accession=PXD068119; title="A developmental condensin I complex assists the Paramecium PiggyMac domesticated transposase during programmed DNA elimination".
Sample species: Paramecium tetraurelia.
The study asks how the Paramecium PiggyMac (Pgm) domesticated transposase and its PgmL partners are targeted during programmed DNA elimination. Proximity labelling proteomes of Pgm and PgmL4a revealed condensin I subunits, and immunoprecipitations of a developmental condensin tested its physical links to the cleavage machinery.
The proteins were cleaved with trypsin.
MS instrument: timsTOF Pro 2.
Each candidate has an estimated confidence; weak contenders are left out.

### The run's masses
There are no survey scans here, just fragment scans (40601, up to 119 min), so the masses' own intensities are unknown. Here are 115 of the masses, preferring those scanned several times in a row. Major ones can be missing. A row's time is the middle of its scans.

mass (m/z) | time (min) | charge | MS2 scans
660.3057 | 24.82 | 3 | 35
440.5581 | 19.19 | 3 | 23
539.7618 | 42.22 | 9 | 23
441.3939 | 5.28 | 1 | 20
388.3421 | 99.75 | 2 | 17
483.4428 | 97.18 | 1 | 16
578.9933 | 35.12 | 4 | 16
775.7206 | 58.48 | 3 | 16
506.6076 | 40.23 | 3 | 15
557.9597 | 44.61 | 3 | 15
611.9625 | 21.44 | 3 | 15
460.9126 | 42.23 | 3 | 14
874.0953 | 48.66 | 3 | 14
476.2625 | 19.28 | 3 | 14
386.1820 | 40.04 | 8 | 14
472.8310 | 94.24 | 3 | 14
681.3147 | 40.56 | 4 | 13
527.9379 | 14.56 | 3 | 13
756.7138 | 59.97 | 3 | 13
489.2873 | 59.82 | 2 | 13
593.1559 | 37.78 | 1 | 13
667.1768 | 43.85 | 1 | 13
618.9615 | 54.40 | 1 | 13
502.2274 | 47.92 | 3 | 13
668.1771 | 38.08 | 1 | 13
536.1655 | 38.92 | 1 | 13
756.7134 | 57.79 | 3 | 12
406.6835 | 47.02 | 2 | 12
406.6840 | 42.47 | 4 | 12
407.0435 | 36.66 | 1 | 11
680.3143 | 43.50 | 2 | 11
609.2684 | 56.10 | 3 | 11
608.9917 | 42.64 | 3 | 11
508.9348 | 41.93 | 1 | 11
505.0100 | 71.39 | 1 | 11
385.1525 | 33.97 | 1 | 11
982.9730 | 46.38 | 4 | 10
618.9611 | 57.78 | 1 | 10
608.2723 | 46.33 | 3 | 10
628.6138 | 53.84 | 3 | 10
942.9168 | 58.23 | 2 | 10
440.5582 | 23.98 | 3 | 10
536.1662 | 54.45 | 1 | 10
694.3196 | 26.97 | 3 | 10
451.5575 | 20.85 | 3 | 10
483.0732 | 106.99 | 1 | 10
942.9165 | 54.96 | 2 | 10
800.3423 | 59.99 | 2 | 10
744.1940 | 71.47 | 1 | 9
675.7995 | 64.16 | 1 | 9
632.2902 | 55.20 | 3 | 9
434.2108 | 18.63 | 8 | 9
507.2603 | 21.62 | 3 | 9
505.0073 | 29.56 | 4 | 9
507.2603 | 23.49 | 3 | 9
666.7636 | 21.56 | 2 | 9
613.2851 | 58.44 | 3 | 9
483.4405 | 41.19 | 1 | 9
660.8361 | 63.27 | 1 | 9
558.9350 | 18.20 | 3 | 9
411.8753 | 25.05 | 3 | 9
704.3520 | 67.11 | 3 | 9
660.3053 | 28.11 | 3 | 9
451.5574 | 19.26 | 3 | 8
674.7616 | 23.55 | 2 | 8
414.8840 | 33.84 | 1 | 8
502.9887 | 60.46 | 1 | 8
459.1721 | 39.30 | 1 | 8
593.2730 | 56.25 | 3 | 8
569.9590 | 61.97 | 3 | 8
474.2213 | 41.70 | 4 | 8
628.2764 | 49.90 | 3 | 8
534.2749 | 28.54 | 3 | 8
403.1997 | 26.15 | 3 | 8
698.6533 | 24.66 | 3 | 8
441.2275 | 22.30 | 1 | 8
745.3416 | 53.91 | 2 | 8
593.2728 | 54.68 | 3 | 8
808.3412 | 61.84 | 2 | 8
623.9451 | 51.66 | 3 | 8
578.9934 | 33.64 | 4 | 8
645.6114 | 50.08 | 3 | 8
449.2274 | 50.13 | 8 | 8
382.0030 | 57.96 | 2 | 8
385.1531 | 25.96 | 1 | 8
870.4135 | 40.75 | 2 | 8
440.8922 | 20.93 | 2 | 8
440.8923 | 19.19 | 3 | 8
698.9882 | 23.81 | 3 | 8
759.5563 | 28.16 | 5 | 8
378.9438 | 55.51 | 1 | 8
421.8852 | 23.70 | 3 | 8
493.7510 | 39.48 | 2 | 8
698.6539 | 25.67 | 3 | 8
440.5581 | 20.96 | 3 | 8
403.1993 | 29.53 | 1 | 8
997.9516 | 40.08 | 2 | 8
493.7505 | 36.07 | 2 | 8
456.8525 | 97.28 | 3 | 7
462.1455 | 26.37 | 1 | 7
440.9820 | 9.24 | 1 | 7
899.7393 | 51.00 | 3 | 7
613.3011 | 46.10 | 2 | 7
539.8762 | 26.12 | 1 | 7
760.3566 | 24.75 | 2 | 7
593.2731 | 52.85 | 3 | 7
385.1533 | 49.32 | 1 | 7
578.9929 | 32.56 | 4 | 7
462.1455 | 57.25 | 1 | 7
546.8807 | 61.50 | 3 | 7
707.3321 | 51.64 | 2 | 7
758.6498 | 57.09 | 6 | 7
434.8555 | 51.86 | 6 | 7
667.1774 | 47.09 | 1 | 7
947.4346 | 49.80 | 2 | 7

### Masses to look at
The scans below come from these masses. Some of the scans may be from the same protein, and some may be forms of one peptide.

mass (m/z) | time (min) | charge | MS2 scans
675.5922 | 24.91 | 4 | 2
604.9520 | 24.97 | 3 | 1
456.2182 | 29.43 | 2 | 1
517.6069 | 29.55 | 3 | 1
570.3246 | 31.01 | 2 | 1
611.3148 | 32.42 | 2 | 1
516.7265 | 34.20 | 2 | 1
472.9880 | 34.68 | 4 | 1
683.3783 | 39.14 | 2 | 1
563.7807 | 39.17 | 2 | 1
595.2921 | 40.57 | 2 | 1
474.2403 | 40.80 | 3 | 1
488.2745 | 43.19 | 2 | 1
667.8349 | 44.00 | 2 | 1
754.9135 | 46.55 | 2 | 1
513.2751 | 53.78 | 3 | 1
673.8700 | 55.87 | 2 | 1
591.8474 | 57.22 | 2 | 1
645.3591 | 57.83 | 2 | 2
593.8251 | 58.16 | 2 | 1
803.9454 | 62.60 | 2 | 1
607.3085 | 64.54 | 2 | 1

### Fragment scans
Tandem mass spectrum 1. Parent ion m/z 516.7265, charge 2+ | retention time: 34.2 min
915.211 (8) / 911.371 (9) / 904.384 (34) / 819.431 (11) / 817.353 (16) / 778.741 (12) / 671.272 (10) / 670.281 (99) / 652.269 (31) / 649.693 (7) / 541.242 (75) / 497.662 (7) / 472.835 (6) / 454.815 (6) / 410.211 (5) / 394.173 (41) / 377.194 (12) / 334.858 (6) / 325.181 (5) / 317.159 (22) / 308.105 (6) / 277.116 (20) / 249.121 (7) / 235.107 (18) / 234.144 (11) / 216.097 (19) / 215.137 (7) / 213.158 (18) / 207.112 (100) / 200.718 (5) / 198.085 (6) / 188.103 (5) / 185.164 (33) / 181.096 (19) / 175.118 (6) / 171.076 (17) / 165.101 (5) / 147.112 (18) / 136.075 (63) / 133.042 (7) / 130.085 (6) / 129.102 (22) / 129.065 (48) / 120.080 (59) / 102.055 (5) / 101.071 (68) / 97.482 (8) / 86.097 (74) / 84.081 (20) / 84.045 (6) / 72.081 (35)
Peaks accounted for:
  84.045 imm(E-H2O)
  84.081 imm(K-NH3)
  101.071 a2
  102.055 imm(E)
  120.080 imm(F)
  129.065 b2
  129.102 y1-H2O
  130.085 y1-NH3
  133.042 imm(C(cam))
  147.112 y1
  188.103 a3
  198.085 b3-H2O
  207.112 int. SF-CO
  216.097 b3
  234.144 y2
  235.107 int. SF
  249.121 int. FE-CO
  277.116 int. FE
  308.105 int. FC[Carbamidomethyl]
  394.173 y3
  541.242 y4
  652.269 y5-H2O
  670.281 y5
  817.353 y6
  904.384 y7
Proposed sequence: GASFEFC[Carbamidomethyl]SK (confidence 99%)
From: Beta/gamma crystallin 'Greek key' domain-containing protein (GSPATT00029566001, A0BK69)

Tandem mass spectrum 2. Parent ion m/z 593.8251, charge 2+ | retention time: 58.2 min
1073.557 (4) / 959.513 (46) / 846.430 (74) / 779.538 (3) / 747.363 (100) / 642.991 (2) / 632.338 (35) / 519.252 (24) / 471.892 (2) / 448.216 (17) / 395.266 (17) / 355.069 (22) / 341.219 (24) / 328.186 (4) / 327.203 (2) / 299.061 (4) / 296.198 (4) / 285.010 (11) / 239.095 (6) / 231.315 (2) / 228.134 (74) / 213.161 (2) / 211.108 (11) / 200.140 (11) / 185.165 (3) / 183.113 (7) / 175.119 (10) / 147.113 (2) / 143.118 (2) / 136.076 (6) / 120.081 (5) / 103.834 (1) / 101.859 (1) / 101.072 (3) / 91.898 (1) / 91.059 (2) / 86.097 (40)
Peaks accounted for:
  86.097 imm(L/I)
  175.119 y1
  185.165 int. LV-CO
  200.140 a2
  211.108 b2-NH3
  213.161 int. LV
  228.134 b2
  327.203 int. NLV
  328.186 int. LVD
  341.219 b3
  448.216 y4
  519.252 y5
  632.338 y6
  747.363 y7
  846.430 y8
  959.513 y9
  1073.557 y10
Proposed sequence: LNLVDLAGSER (confidence 95%)
From: Kinesin motor domain-containing protein (GSPATT00001726001, A0D6L8)

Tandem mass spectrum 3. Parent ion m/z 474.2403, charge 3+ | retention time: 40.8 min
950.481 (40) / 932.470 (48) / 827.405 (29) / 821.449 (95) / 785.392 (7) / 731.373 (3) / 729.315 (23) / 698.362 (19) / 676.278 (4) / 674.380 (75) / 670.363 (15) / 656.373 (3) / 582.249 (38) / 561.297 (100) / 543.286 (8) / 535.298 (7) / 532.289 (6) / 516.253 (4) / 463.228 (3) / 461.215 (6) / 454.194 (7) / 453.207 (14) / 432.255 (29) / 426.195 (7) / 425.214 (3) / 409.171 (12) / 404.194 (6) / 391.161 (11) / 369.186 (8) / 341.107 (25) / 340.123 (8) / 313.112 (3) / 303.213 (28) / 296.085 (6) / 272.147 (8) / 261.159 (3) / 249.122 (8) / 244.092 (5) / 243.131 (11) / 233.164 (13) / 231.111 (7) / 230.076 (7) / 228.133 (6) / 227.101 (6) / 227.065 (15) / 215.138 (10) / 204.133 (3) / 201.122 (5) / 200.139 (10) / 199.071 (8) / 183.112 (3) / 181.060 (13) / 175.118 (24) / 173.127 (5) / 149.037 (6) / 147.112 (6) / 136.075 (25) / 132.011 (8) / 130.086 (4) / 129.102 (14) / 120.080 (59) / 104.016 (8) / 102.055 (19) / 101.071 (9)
Peaks accounted for:
  101.071 a1
  102.055 imm(E)
  120.080 imm(F)
  175.118 y1
  200.139 int. NL-CO
  215.138 int. LE-CO
  227.065 b2-NH3
  228.133 int. NL
  230.076 int. DN
  233.164 int. FL-CO
  243.131 int. LE
  244.092 b2
  261.159 int. FL
  272.147 y4-H2O^2
  303.213 y2
  340.123 b3-H2O
  341.107 b3-NH3
  432.255 y3
  453.207 b4-H2O
  454.194 b4-NH3
  532.289 y8^2
  543.286 y4-H2O
  561.297 y4
  582.249 b5-H2O
  656.373 y5-H2O
  674.380 y5
  729.315 b6-H2O
  821.449 y6
  950.481 y7
Proposed sequence: QDNLEFLEEKR (confidence 99%)
From: Histidine kinase/HSP90-like ATPase domain-containing protein (GSPATT00027802001, A0BE04)

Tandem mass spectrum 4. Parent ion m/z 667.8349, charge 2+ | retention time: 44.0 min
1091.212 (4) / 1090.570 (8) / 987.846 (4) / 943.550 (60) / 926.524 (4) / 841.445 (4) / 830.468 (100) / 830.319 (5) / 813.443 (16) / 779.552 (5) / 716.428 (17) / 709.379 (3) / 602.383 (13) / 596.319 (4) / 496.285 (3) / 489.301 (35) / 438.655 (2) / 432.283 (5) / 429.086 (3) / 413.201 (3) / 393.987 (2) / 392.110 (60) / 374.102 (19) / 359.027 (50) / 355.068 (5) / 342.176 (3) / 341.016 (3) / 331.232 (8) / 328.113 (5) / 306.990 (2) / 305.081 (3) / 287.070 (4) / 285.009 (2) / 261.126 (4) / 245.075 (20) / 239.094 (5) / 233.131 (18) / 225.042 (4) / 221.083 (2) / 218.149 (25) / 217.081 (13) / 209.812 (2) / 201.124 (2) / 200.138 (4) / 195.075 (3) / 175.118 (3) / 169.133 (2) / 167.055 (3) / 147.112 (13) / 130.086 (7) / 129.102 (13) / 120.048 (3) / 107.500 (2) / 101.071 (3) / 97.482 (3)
Peaks accounted for:
  129.102 y1-H2O
  130.086 y1-NH3
  147.112 y1
  200.138 y2-H2O
  201.124 y2-NH3
  217.081 a2
  218.149 y2
  233.131 int. M[Oxidation]I-CO
  245.075 b2
  261.126 int. M[Oxidation]I
  328.113 b3-CH4SO
  331.232 y3
  342.176 int. INN
  374.102 b3-H2O
  392.110 b3
  432.283 y4
  489.301 y5
  602.383 y6
  716.428 y7
  813.443 y8-NH3
  830.468 y8
  926.524 y9-NH3
  943.550 y9
Proposed sequence: DEM[Oxidation]INNLGTIAK (confidence 99%)
From: Histidine kinase/HSP90-like ATPase domain-containing protein (GSPATT00027802001, A0BE04)

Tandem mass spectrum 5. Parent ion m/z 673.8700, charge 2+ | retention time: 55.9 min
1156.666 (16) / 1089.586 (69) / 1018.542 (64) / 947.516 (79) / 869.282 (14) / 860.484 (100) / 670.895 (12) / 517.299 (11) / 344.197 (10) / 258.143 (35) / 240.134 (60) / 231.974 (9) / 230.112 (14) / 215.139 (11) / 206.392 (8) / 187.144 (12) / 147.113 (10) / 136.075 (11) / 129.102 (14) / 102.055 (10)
Peaks accounted for:
  129.102 y1-H2O
  147.113 y1
  230.112 int. AAS
  240.134 b3-H2O
  258.143 b3
  344.197 int. PFV
  517.299 y4
  860.484 y7
  947.516 y8
  1018.542 y9
  1089.586 y10
Proposed sequence: ASVAASPFVE[Carbamidomethyl]ALK (confidence 70%)
From: Histidine kinase/HSP90-like ATPase domain-containing protein (GSPATT00027802001, A0BE04), if the peptide is right

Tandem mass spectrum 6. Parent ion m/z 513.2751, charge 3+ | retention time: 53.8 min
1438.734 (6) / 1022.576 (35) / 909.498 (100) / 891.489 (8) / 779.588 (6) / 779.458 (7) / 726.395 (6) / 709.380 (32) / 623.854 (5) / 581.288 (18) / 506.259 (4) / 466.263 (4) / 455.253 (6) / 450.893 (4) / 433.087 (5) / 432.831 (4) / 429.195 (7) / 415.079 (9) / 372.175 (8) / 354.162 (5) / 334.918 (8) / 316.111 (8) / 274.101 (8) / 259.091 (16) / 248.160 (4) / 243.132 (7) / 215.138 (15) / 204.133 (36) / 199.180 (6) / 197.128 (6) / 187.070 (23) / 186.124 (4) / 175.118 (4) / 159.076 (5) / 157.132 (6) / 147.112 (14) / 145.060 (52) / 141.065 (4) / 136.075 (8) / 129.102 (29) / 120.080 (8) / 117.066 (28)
Peaks accounted for:
  117.066 a2
  129.102 y1-H2O
  136.075 imm(Y)
  145.060 b2
  147.112 y1
  159.076 int. GE-CO
  186.124 y2-H2O
  187.070 int. GE
  204.133 y2
  215.138 int. EL-CO
  243.132 int. EL
  259.091 int. EE
  274.101 b3
  316.111 int. GEE
  354.162 int. EEL-H2O
  372.175 int. EEL
  429.195 int. GEEL
  455.253 y8^2
  466.263 y4
  506.259 int. KDYV
  581.288 y5
  623.854 y11-H2O^2
  709.380 y6
  891.489 y8-H2O
  909.498 y8
  1022.576 y9
Proposed sequence: SGEELISLKDYVGK (confidence 99%)
From: Histidine kinase/HSP90-like ATPase domain-containing protein (GSPATT00027802001, A0BE04)

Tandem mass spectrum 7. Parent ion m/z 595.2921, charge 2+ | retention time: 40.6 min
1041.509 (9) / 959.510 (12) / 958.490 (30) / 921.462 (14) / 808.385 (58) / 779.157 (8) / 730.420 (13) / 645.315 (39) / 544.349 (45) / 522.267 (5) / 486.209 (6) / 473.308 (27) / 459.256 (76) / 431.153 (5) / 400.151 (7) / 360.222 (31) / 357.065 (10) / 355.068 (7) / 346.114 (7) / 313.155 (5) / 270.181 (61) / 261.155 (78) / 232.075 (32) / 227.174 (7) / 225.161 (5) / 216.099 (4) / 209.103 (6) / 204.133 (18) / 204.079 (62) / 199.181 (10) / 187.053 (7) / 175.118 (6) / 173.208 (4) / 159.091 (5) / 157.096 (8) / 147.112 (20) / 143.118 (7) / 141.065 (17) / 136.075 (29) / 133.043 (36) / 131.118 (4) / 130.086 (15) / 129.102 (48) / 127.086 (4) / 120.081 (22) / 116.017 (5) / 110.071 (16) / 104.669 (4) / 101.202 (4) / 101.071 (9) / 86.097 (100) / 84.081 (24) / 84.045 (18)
Peaks accounted for:
  84.081 imm(K-NH3)
  86.097 imm(L/I)
  129.102 y1-H2O
  130.086 y1-NH3
  133.043 a1
  147.112 y1
  157.096 int. VG
  159.091 imm(W)
  204.079 a2
  204.133 y2
  232.075 b2
  261.155 y3
  270.181 int. LVG
  346.114 b3
  360.222 y4
  473.308 y5
  486.209 int. ANNW
  544.349 y6
  730.420 y7
Proposed sequence: C[Carbamidomethyl]ANNWALVGGK (confidence 99%)
From: Beta/gamma crystallin 'Greek key' domain-containing protein (GSPATT00029566001, A0BK69)

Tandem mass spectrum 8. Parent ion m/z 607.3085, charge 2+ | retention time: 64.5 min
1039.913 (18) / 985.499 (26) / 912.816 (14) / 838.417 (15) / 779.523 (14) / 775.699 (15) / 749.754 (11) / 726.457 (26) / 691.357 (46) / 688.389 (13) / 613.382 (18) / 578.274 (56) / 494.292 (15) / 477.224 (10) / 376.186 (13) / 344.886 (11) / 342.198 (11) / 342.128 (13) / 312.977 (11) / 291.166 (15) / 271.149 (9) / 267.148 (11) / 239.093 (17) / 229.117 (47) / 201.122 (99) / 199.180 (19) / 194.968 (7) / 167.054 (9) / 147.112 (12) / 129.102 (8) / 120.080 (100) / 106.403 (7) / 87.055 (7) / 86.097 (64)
Peaks accounted for:
  86.097 imm(L/I)
  120.080 imm(F)
  129.102 y1-H2O
  147.112 y1
  201.122 a2
  229.117 b2
  376.186 b3
  477.224 y4
  578.274 y5
  691.357 y6
  838.417 y7
  985.499 y8
Proposed sequence: DIFFITGE[Carbamidomethyl]SK (confidence 50%)
From: Histidine kinase/HSP90-like ATPase domain-containing protein (GSPATT00027802001, A0BE04), if the peptide is right

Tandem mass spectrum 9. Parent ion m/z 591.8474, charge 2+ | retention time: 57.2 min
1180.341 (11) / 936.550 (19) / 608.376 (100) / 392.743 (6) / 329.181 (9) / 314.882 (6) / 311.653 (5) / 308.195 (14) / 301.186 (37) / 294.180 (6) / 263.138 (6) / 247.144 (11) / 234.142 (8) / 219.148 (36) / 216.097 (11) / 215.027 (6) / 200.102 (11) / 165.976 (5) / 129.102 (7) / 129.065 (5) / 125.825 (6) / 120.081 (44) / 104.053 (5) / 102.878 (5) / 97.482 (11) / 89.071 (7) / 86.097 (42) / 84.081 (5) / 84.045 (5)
Peaks accounted for:
  84.081 imm(K-NH3)
  86.097 imm(L/I)
  120.081 imm(F)
  129.102 y1-H2O
  216.097 int. TN
  219.148 a2
  247.144 b2
  301.186 y3
  308.195 int. LPP
  329.181 int. TNL
  608.376 y6
  936.550 y9
Proposed sequence: VFTNLPPLPGK (confidence 60%)
From: PX domain-containing protein (GSPATT00027589001, A0BDE4), if the peptide is right

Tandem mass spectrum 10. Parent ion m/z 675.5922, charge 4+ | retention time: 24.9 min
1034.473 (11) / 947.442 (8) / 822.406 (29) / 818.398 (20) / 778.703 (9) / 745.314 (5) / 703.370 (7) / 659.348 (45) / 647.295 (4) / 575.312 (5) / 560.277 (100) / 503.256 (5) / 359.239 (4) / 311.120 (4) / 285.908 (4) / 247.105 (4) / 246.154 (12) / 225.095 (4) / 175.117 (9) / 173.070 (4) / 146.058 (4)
Peaks accounted for:
  175.117 y1
  246.154 y2
  359.239 y3
  575.312 y5
  703.370 y6
  818.398 y7
  947.442 y8
  1034.473 y9
Proposed sequence: QKEQKPNQLISQNQSEDQTDIAR picked at isotope +1 (confidence 90%)
From: Uncharacterized protein (GSPATT00010354001, A0CTK3)

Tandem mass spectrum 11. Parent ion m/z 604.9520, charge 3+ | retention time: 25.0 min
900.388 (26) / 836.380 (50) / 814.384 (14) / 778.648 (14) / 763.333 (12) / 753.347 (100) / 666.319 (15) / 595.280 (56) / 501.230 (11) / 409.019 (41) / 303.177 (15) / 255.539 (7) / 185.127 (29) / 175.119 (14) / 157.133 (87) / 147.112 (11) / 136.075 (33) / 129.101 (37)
Peaks accounted for:
  136.075 imm(Y)
  157.133 a2
  175.119 y1
  185.127 b2
  303.177 y2
  501.230 int. EDKQ
  595.280 y4
  666.319 y5
  753.347 y6
  814.384 b7
  900.388 y7
Proposed sequence: ALEDKQEVM[Oxidation]SAYEQR (confidence 99%)
From: Kinesin motor domain-containing protein (GSPATT00001726001, A0D6L8)

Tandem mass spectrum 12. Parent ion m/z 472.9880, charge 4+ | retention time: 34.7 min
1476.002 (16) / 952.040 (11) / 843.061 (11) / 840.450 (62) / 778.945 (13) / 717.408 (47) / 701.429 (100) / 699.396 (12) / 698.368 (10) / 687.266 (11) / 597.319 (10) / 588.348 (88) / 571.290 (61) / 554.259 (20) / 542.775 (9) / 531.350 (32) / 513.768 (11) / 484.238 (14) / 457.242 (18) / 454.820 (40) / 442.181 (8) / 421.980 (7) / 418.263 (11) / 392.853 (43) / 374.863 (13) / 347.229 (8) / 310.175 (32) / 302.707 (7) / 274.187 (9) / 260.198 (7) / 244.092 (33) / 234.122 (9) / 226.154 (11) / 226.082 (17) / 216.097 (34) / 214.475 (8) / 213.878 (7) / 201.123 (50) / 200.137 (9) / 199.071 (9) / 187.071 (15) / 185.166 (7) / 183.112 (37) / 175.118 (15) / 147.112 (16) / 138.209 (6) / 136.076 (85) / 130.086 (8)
Peaks accounted for:
  130.086 y1-NH3
  136.076 imm(Y)
  147.112 y1
  226.154 b2
  310.175 y2
  457.242 y3
  484.238 b4
  542.775 b9^2
  554.259 y4-NH3
  571.290 y4
  597.319 b5
  698.368 b6
Proposed sequence: KPEEITKEEYANFYK (confidence 99%)
From: Histidine kinase/HSP90-like ATPase domain-containing protein (GSPATT00027802001, A0BE04)

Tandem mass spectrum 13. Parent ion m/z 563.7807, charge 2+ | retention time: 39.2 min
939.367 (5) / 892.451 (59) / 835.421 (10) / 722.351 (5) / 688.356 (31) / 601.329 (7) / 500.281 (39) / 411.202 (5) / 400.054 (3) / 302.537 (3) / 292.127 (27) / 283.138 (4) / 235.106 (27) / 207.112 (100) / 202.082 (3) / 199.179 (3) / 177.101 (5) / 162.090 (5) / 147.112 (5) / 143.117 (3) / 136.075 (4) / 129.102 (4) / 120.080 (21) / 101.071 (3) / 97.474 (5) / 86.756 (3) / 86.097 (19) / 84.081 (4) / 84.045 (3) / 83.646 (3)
Peaks accounted for:
  84.045 imm(Q-NH3)
  84.081 imm(K-NH3)
  101.071 imm(Q)
  120.080 imm(F)
  129.102 y1-H2O
  147.112 y1
  207.112 a2
  235.106 b2
  283.138 int. PGQ
  292.127 b3
  500.281 y5
  601.329 y6
  688.356 y7
  835.421 y8
  892.451 y9
Proposed sequence: SFGFSTPGQAK (confidence 99%)
From: Uncharacterized protein (GSPATT00031976001, A0BT77)

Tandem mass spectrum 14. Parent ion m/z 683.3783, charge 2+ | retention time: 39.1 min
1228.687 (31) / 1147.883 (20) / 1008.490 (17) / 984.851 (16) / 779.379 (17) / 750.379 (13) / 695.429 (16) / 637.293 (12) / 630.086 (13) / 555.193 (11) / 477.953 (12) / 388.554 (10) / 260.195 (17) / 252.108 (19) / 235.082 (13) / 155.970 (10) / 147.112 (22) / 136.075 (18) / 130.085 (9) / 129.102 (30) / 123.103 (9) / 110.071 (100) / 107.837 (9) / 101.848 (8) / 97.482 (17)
Peaks accounted for:
  110.071 imm(H)
  129.102 y1-H2O
  130.085 y1-NH3
  147.112 y1
  235.082 b2-NH3
  252.108 b2
  260.195 y2
  637.293 b6
  750.379 b7
  1228.687 y11
Proposed sequence: HNGNLTLEQVIK (confidence 99%)
From: Chromosome undetermined scaffold_101, whole genome shotgun sequence (GSPATT00007331001, A0BE24)

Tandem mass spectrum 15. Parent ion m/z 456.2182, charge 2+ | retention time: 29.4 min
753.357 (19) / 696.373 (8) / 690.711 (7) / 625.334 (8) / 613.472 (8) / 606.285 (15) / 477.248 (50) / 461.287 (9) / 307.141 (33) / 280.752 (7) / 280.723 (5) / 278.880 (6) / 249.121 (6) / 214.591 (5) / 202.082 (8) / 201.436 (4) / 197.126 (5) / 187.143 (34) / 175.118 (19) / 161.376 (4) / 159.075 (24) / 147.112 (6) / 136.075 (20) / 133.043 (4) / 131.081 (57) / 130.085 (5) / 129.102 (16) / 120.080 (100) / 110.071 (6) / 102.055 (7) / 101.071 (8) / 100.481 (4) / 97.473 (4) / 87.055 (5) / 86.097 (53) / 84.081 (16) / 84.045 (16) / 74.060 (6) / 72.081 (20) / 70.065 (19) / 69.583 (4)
Peaks accounted for:
  84.045 imm(E-H2O)
  84.081 imm(K-NH3)
  86.097 imm(L/I)
  102.055 imm(E)
  120.080 imm(F)
  129.102 y1-H2O
  130.085 y1-NH3
  131.081 a2
  133.043 imm(C(cam))
  147.112 y1
  159.075 b2
  307.141 y2
  477.248 y4
  606.285 y5
  753.357 y6
Proposed sequence: SAFEGLC[Carbamidomethyl]K (confidence 98%)
From: a variant or close relative of Histidine kinase/HSP90-like ATPase domain-containing protein (GSPATT00027802001, A0BE04)

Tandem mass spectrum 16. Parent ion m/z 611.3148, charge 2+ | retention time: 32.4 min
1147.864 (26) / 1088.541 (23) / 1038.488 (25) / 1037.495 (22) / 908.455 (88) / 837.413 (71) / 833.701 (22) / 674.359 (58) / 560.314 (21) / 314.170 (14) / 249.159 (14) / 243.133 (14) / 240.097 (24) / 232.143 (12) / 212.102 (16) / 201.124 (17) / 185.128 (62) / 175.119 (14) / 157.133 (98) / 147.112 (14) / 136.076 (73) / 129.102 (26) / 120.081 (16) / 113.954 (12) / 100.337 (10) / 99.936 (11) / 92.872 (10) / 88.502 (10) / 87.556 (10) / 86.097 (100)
Peaks accounted for:
  86.097 imm(L/I)
  136.076 imm(Y)
  157.133 a2
  175.119 y1
  185.128 b2
  201.124 int. SL
  232.143 y2
  243.133 int. IE
  314.170 b3
  560.314 y5
  674.359 y6
  837.413 y7
  908.455 y8
  1037.495 y9
Proposed sequence: AIEAYNSLQGR (confidence 99%)
From: RRM domain-containing protein (GSPATT00037425001, A0CCX3)

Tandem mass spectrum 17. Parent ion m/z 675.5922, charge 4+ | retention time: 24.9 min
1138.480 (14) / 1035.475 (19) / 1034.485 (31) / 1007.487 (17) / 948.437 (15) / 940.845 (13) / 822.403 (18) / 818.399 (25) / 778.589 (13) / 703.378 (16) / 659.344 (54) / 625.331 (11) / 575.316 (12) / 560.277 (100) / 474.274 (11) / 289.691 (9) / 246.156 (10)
Peaks accounted for:
  246.156 y2
  474.274 y4
  575.316 y5
  625.331 b5-NH3
  703.378 y6
  818.399 y7
  1034.485 y9
Proposed sequence: QKEQKPNQLISQNQSEDQTDIAR picked at isotope +1 (confidence 90%)
From: Uncharacterized protein (GSPATT00010354001, A0CTK3)

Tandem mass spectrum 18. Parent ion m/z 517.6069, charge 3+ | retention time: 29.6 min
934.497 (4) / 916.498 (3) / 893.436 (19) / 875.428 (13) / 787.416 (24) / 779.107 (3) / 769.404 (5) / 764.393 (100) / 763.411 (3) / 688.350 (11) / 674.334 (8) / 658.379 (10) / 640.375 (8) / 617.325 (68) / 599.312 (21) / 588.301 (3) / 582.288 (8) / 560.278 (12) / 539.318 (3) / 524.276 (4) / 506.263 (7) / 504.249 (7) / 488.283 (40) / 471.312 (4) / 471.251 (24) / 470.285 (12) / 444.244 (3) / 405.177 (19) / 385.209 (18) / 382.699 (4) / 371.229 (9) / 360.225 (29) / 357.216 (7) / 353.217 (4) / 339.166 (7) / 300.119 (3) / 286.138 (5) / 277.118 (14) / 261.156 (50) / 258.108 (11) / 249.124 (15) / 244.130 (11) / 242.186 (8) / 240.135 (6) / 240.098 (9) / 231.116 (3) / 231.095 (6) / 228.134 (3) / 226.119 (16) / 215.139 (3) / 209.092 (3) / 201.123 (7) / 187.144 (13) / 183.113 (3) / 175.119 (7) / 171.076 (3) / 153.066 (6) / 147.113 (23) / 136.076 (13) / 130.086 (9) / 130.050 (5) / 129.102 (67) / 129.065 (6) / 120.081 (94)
Peaks accounted for:
  120.081 imm(F)
  129.102 y1-H2O
  130.086 y1-NH3
  147.113 y1
  228.134 int. QV
  231.095 int. TE
  240.098 int. EQ-H2O
  242.186 b2
  244.130 y2-NH3
  249.124 int. EF-CO
  258.108 int. EQ
  261.156 y2
  277.118 int. EF
  353.217 b3-H2O
  357.216 int. KEV
  360.225 y3
  371.229 b3
  382.699 y6^2
  385.209 b7-H2O^2
  405.177 int. FEQ
  444.244 int. KEVS
  471.251 y4-NH3
  488.283 y4
  504.249 int. FEQV
  539.318 b5-H2O
  582.288 y10-NH3^2
  599.312 y5-H2O
  617.325 y5
  658.379 b6
  764.393 y6
  769.404 b7-H2O
  787.416 b7
  875.428 y7-H2O
  893.436 y7
Proposed sequence: IKEVSTEFEQVNK (confidence 99%)
From: Histidine kinase/HSP90-like ATPase domain-containing protein (GSPATT00027802001, A0BE04)

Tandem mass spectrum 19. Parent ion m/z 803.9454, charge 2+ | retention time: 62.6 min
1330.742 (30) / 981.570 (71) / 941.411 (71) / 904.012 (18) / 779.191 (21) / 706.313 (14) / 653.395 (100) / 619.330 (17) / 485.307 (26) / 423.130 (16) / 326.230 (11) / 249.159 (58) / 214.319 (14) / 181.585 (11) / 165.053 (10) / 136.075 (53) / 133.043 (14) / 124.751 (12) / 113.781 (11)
Peaks accounted for:
  136.075 imm(Y)
  249.159 a2
  485.307 y4
  653.395 y6
  981.570 y9
  1330.742 y12
Proposed sequence: YISYVTNIPAPQIK (confidence 90%)
From: Uncharacterized protein (GSPATT00010354001, A0CTK3)

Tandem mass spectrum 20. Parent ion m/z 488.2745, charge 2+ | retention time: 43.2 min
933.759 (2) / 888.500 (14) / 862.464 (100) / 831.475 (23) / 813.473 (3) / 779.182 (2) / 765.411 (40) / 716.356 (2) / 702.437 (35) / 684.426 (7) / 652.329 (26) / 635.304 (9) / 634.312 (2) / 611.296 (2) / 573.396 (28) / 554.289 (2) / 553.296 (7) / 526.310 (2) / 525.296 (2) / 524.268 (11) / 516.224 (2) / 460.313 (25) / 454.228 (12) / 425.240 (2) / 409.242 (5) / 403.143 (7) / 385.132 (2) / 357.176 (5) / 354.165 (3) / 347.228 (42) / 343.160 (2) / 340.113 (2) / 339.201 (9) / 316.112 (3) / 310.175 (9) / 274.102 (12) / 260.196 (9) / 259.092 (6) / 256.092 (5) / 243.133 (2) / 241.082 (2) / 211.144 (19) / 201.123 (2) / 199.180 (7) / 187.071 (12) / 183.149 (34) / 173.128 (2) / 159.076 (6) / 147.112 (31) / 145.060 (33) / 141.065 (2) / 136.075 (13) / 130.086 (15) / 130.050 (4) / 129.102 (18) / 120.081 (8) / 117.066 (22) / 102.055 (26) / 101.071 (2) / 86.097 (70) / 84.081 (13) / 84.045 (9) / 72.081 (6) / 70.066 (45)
Compared with scan 6, the neutral mass is about 562.27 Da lighter. Shared peaks include scan 6's b2, b3 and y1. Shifted by that mass: that scan's y8 to 347.228 (y3 here), y9 to 460.313 (y4 here).
Peaks accounted for:
  84.045 imm(E-H2O)
  84.081 imm(K-NH3)
  86.097 imm(L/I)
  102.055 imm(E)
  117.066 a2
  129.102 y1-H2O
  130.086 y1-NH3
  145.060 b2
  147.112 y1
  159.076 int. GE-CO
  173.128 int. IS-CO
  187.071 int. GE
  201.123 int. IS
  241.082 int. EE-H2O
  243.133 int. EL
  256.092 b3-H2O
  259.092 int. EE
  260.196 y2
  274.102 b3
  316.112 int. GEE
  347.228 y3
  385.132 b4-H2O
  403.143 b4
  460.313 y4
  516.224 b5
  573.396 y5
  611.296 b6-H2O
  684.426 y6-H2O
  702.437 y6
  813.473 y7-H2O
  831.475 y7
  888.500 y8
Proposed sequence: SGEELISLK (confidence 90%)
From: Histidine kinase/HSP90-like ATPase domain-containing protein (GSPATT00027802001, A0BE04)

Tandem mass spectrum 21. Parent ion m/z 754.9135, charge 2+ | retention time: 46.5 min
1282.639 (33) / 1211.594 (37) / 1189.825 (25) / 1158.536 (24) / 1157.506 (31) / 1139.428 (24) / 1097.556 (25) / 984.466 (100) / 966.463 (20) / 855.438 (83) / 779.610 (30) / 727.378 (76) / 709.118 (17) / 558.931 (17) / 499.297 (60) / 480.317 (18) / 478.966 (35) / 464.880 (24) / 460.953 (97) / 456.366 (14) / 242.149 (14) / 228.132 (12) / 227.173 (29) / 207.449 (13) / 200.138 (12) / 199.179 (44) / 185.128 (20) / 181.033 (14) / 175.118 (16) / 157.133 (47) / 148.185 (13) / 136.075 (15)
Peaks accounted for:
  157.133 int. LA-CO
  175.118 y1
  185.128 int. LA
  199.179 a2
  200.138 int. NL-CO
  227.173 b2
  228.132 int. NL
  499.297 y4
  727.378 y7
  855.438 y8
  966.463 y9-H2O
  984.466 y9
  1097.556 y10
  1211.594 y11
  1282.639 y12
Proposed sequence: ILANLEQGGNPINR (confidence 99%)
From: NADP-dependent oxidoreductase domain-containing protein (GSPATT00021414001, A0DXM3)

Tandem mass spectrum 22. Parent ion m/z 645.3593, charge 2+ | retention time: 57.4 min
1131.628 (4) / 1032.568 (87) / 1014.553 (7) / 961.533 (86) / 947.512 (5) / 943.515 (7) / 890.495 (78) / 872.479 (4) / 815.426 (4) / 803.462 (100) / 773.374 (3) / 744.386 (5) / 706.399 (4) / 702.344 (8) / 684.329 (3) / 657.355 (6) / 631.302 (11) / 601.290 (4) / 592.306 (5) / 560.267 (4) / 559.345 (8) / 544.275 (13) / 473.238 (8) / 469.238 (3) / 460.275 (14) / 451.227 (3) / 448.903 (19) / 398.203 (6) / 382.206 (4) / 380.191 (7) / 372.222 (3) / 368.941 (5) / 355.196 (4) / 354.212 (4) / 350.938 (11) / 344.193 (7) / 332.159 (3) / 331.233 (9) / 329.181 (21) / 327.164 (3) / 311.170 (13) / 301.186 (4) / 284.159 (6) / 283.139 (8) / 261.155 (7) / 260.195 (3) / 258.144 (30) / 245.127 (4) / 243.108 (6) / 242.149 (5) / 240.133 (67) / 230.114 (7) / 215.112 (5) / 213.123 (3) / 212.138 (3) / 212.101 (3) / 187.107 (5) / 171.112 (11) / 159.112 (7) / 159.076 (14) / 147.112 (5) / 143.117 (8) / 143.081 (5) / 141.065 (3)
Peaks accounted for:
  141.065 b2-H2O
  143.081 int. AA
  143.117 int. VA-CO
  147.112 y1
  159.076 b2
  159.112 int. SV-CO
  171.112 int. VA
  187.107 int. SV
  212.101 int. AAS-H2O
  230.114 int. AAS
  240.133 b3-H2O
  242.149 int. VAA
  245.127 int. PF
  258.144 b3
  260.195 y2
  301.186 a4
  311.170 b4-H2O
  327.164 int. AASP
  329.181 b4
  331.233 y3
  332.159 int. SPF
  344.193 int. PFV
  382.206 b5-H2O
  460.275 y4
  469.238 b6-H2O
  473.238 int. PFVE
  544.275 int. PFVEA
  559.345 y5
  657.355 int. PFVEAL
  803.462 y7
  872.479 y8-H2O
  890.495 y8
  943.515 y9-H2O
  961.533 y9
  1014.553 y10-H2O
  1032.568 y10
  1131.628 y11
Proposed sequence: ASVAASPFVEALK (confidence 99%)
From: Histidine kinase/HSP90-like ATPase domain-containing protein (GSPATT00027802001, A0BE04)

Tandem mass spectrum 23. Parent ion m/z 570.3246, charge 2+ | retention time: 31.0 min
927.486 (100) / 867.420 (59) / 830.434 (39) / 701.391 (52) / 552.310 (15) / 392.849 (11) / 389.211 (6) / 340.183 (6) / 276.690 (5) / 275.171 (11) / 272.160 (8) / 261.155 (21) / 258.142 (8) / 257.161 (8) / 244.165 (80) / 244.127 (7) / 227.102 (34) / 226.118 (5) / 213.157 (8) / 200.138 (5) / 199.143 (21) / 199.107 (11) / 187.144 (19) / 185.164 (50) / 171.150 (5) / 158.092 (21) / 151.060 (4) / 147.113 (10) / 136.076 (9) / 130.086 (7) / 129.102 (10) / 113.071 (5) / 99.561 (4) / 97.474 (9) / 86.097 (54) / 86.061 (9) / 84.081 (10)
Peaks accounted for:
  84.081 imm(K-NH3)
  86.097 imm(L/I)
  129.102 y1-H2O
  130.086 y1-NH3
  147.113 y1
  185.164 a2
  199.107 int. PE-CO
  213.157 b2
  227.102 int. PE
  244.127 y3-NH3
  261.155 y3
  340.183 int. IPE
  389.211 y4
  701.391 y7
  830.434 y8
  927.486 y9
Proposed sequence: VIPEIQAQGGK (confidence 99%)
From: aldehyde dehydrogenase (NAD(+)) (GSPATT00002104001, A0DG09)

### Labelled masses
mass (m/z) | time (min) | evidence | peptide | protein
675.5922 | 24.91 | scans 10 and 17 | QKEQKPNQLISQNQSEDQTDIAR picked at isotope +1 | Uncharacterized protein (A0CTK3)
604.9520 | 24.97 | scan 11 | ALEDKQEVM[Oxidation]SAYEQR | Kinesin motor domain-containing protein (A0D6L8)
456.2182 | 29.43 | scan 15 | SAFEGLC[Carbamidomethyl]K | a variant or close relative of Histidine kinase/HSP90-like ATPase domain-containing protein (A0BE04)
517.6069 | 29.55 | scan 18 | IKEVSTEFEQVNK | Histidine kinase/HSP90-like ATPase domain-containing protein (A0BE04)
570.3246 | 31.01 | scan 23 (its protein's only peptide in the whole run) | VIPEIQAQGGK | aldehyde dehydrogenase (NAD(+)) (A0DG09) (rests on one peptide)
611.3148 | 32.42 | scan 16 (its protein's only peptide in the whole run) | AIEAYNSLQGR | RRM domain-containing protein (A0CCX3) (rests on one peptide)
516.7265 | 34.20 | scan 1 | GASFEFC[Carbamidomethyl]SK | Beta/gamma crystallin 'Greek key' domain-containing protein (A0BK69)
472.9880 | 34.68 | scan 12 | KPEEITKEEYANFYK | Histidine kinase/HSP90-like ATPase domain-containing protein (A0BE04)
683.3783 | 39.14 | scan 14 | HNGNLTLEQVIK | Chromosome undetermined scaffold_101, whole genome shotgun sequence (A0BE24)
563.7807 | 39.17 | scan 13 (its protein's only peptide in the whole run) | SFGFSTPGQAK | Uncharacterized protein (A0BT77) (rests on one peptide)
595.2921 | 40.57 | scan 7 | C[Carbamidomethyl]ANNWALVGGK | Beta/gamma crystallin 'Greek key' domain-containing protein (A0BK69)
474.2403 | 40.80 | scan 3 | QDNLEFLEEKR | Histidine kinase/HSP90-like ATPase domain-containing protein (A0BE04)
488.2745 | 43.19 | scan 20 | SGEELISLK | Histidine kinase/HSP90-like ATPase domain-containing protein (A0BE04)
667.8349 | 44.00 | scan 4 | DEM[Oxidation]INNLGTIAK | Histidine kinase/HSP90-like ATPase domain-containing protein (A0BE04)
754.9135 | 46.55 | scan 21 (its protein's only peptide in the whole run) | ILANLEQGGNPINR | NADP-dependent oxidoreductase domain-containing protein (A0DXM3) (rests on one peptide)
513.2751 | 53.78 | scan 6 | SGEELISLKDYVGK | Histidine kinase/HSP90-like ATPase domain-containing protein (A0BE04)
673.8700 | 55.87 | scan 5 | ASVAASPFVE[Carbamidomethyl]ALK (uncertain) | Histidine kinase/HSP90-like ATPase domain-containing protein (A0BE04), if the peptide is right
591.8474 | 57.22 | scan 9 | VFTNLPPLPGK (uncertain) | PX domain-containing protein (A0BDE4), if the peptide is right
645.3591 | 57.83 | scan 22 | ASVAASPFVEALK | Histidine kinase/HSP90-like ATPase domain-containing protein (A0BE04)
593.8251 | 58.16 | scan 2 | LNLVDLAGSER | Kinesin motor domain-containing protein (A0D6L8)
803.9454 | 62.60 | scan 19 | YISYVTNIPAPQIK | Uncharacterized protein (A0CTK3)
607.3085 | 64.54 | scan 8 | DIFFITGE[Carbamidomethyl]SK (only a guess) | Histidine kinase/HSP90-like ATPase domain-containing protein (A0BE04), if the peptide is right

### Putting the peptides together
- Scans 1 and 7: 2 peptides of Beta/gamma crystallin 'Greek key' domain-containing protein (GSPATT00029566001, A0BK69). These scans cover residues 371-381 and 557-565 of its 634 residues.
- Scans 2 and 11: 2 peptides of Kinesin motor domain-containing protein (GSPATT00001726001, A0D6L8). These scans cover residues 223-233 and 369-383 of its 1367 residues.
- Scans 3, 4, 6, 12, 15, 18, 20 and 22: 8 peptides of Histidine kinase/HSP90-like ATPase domain-containing protein (GSPATT00027802001, A0BE04) or of its close relatives. Scans 5 and 8 may belong here too.
- Scans 10, 17 and 19: 2 peptides of Uncharacterized protein (GSPATT00010354001, A0CTK3). These scans cover residues 53-66 and 295-317 of its 569 residues.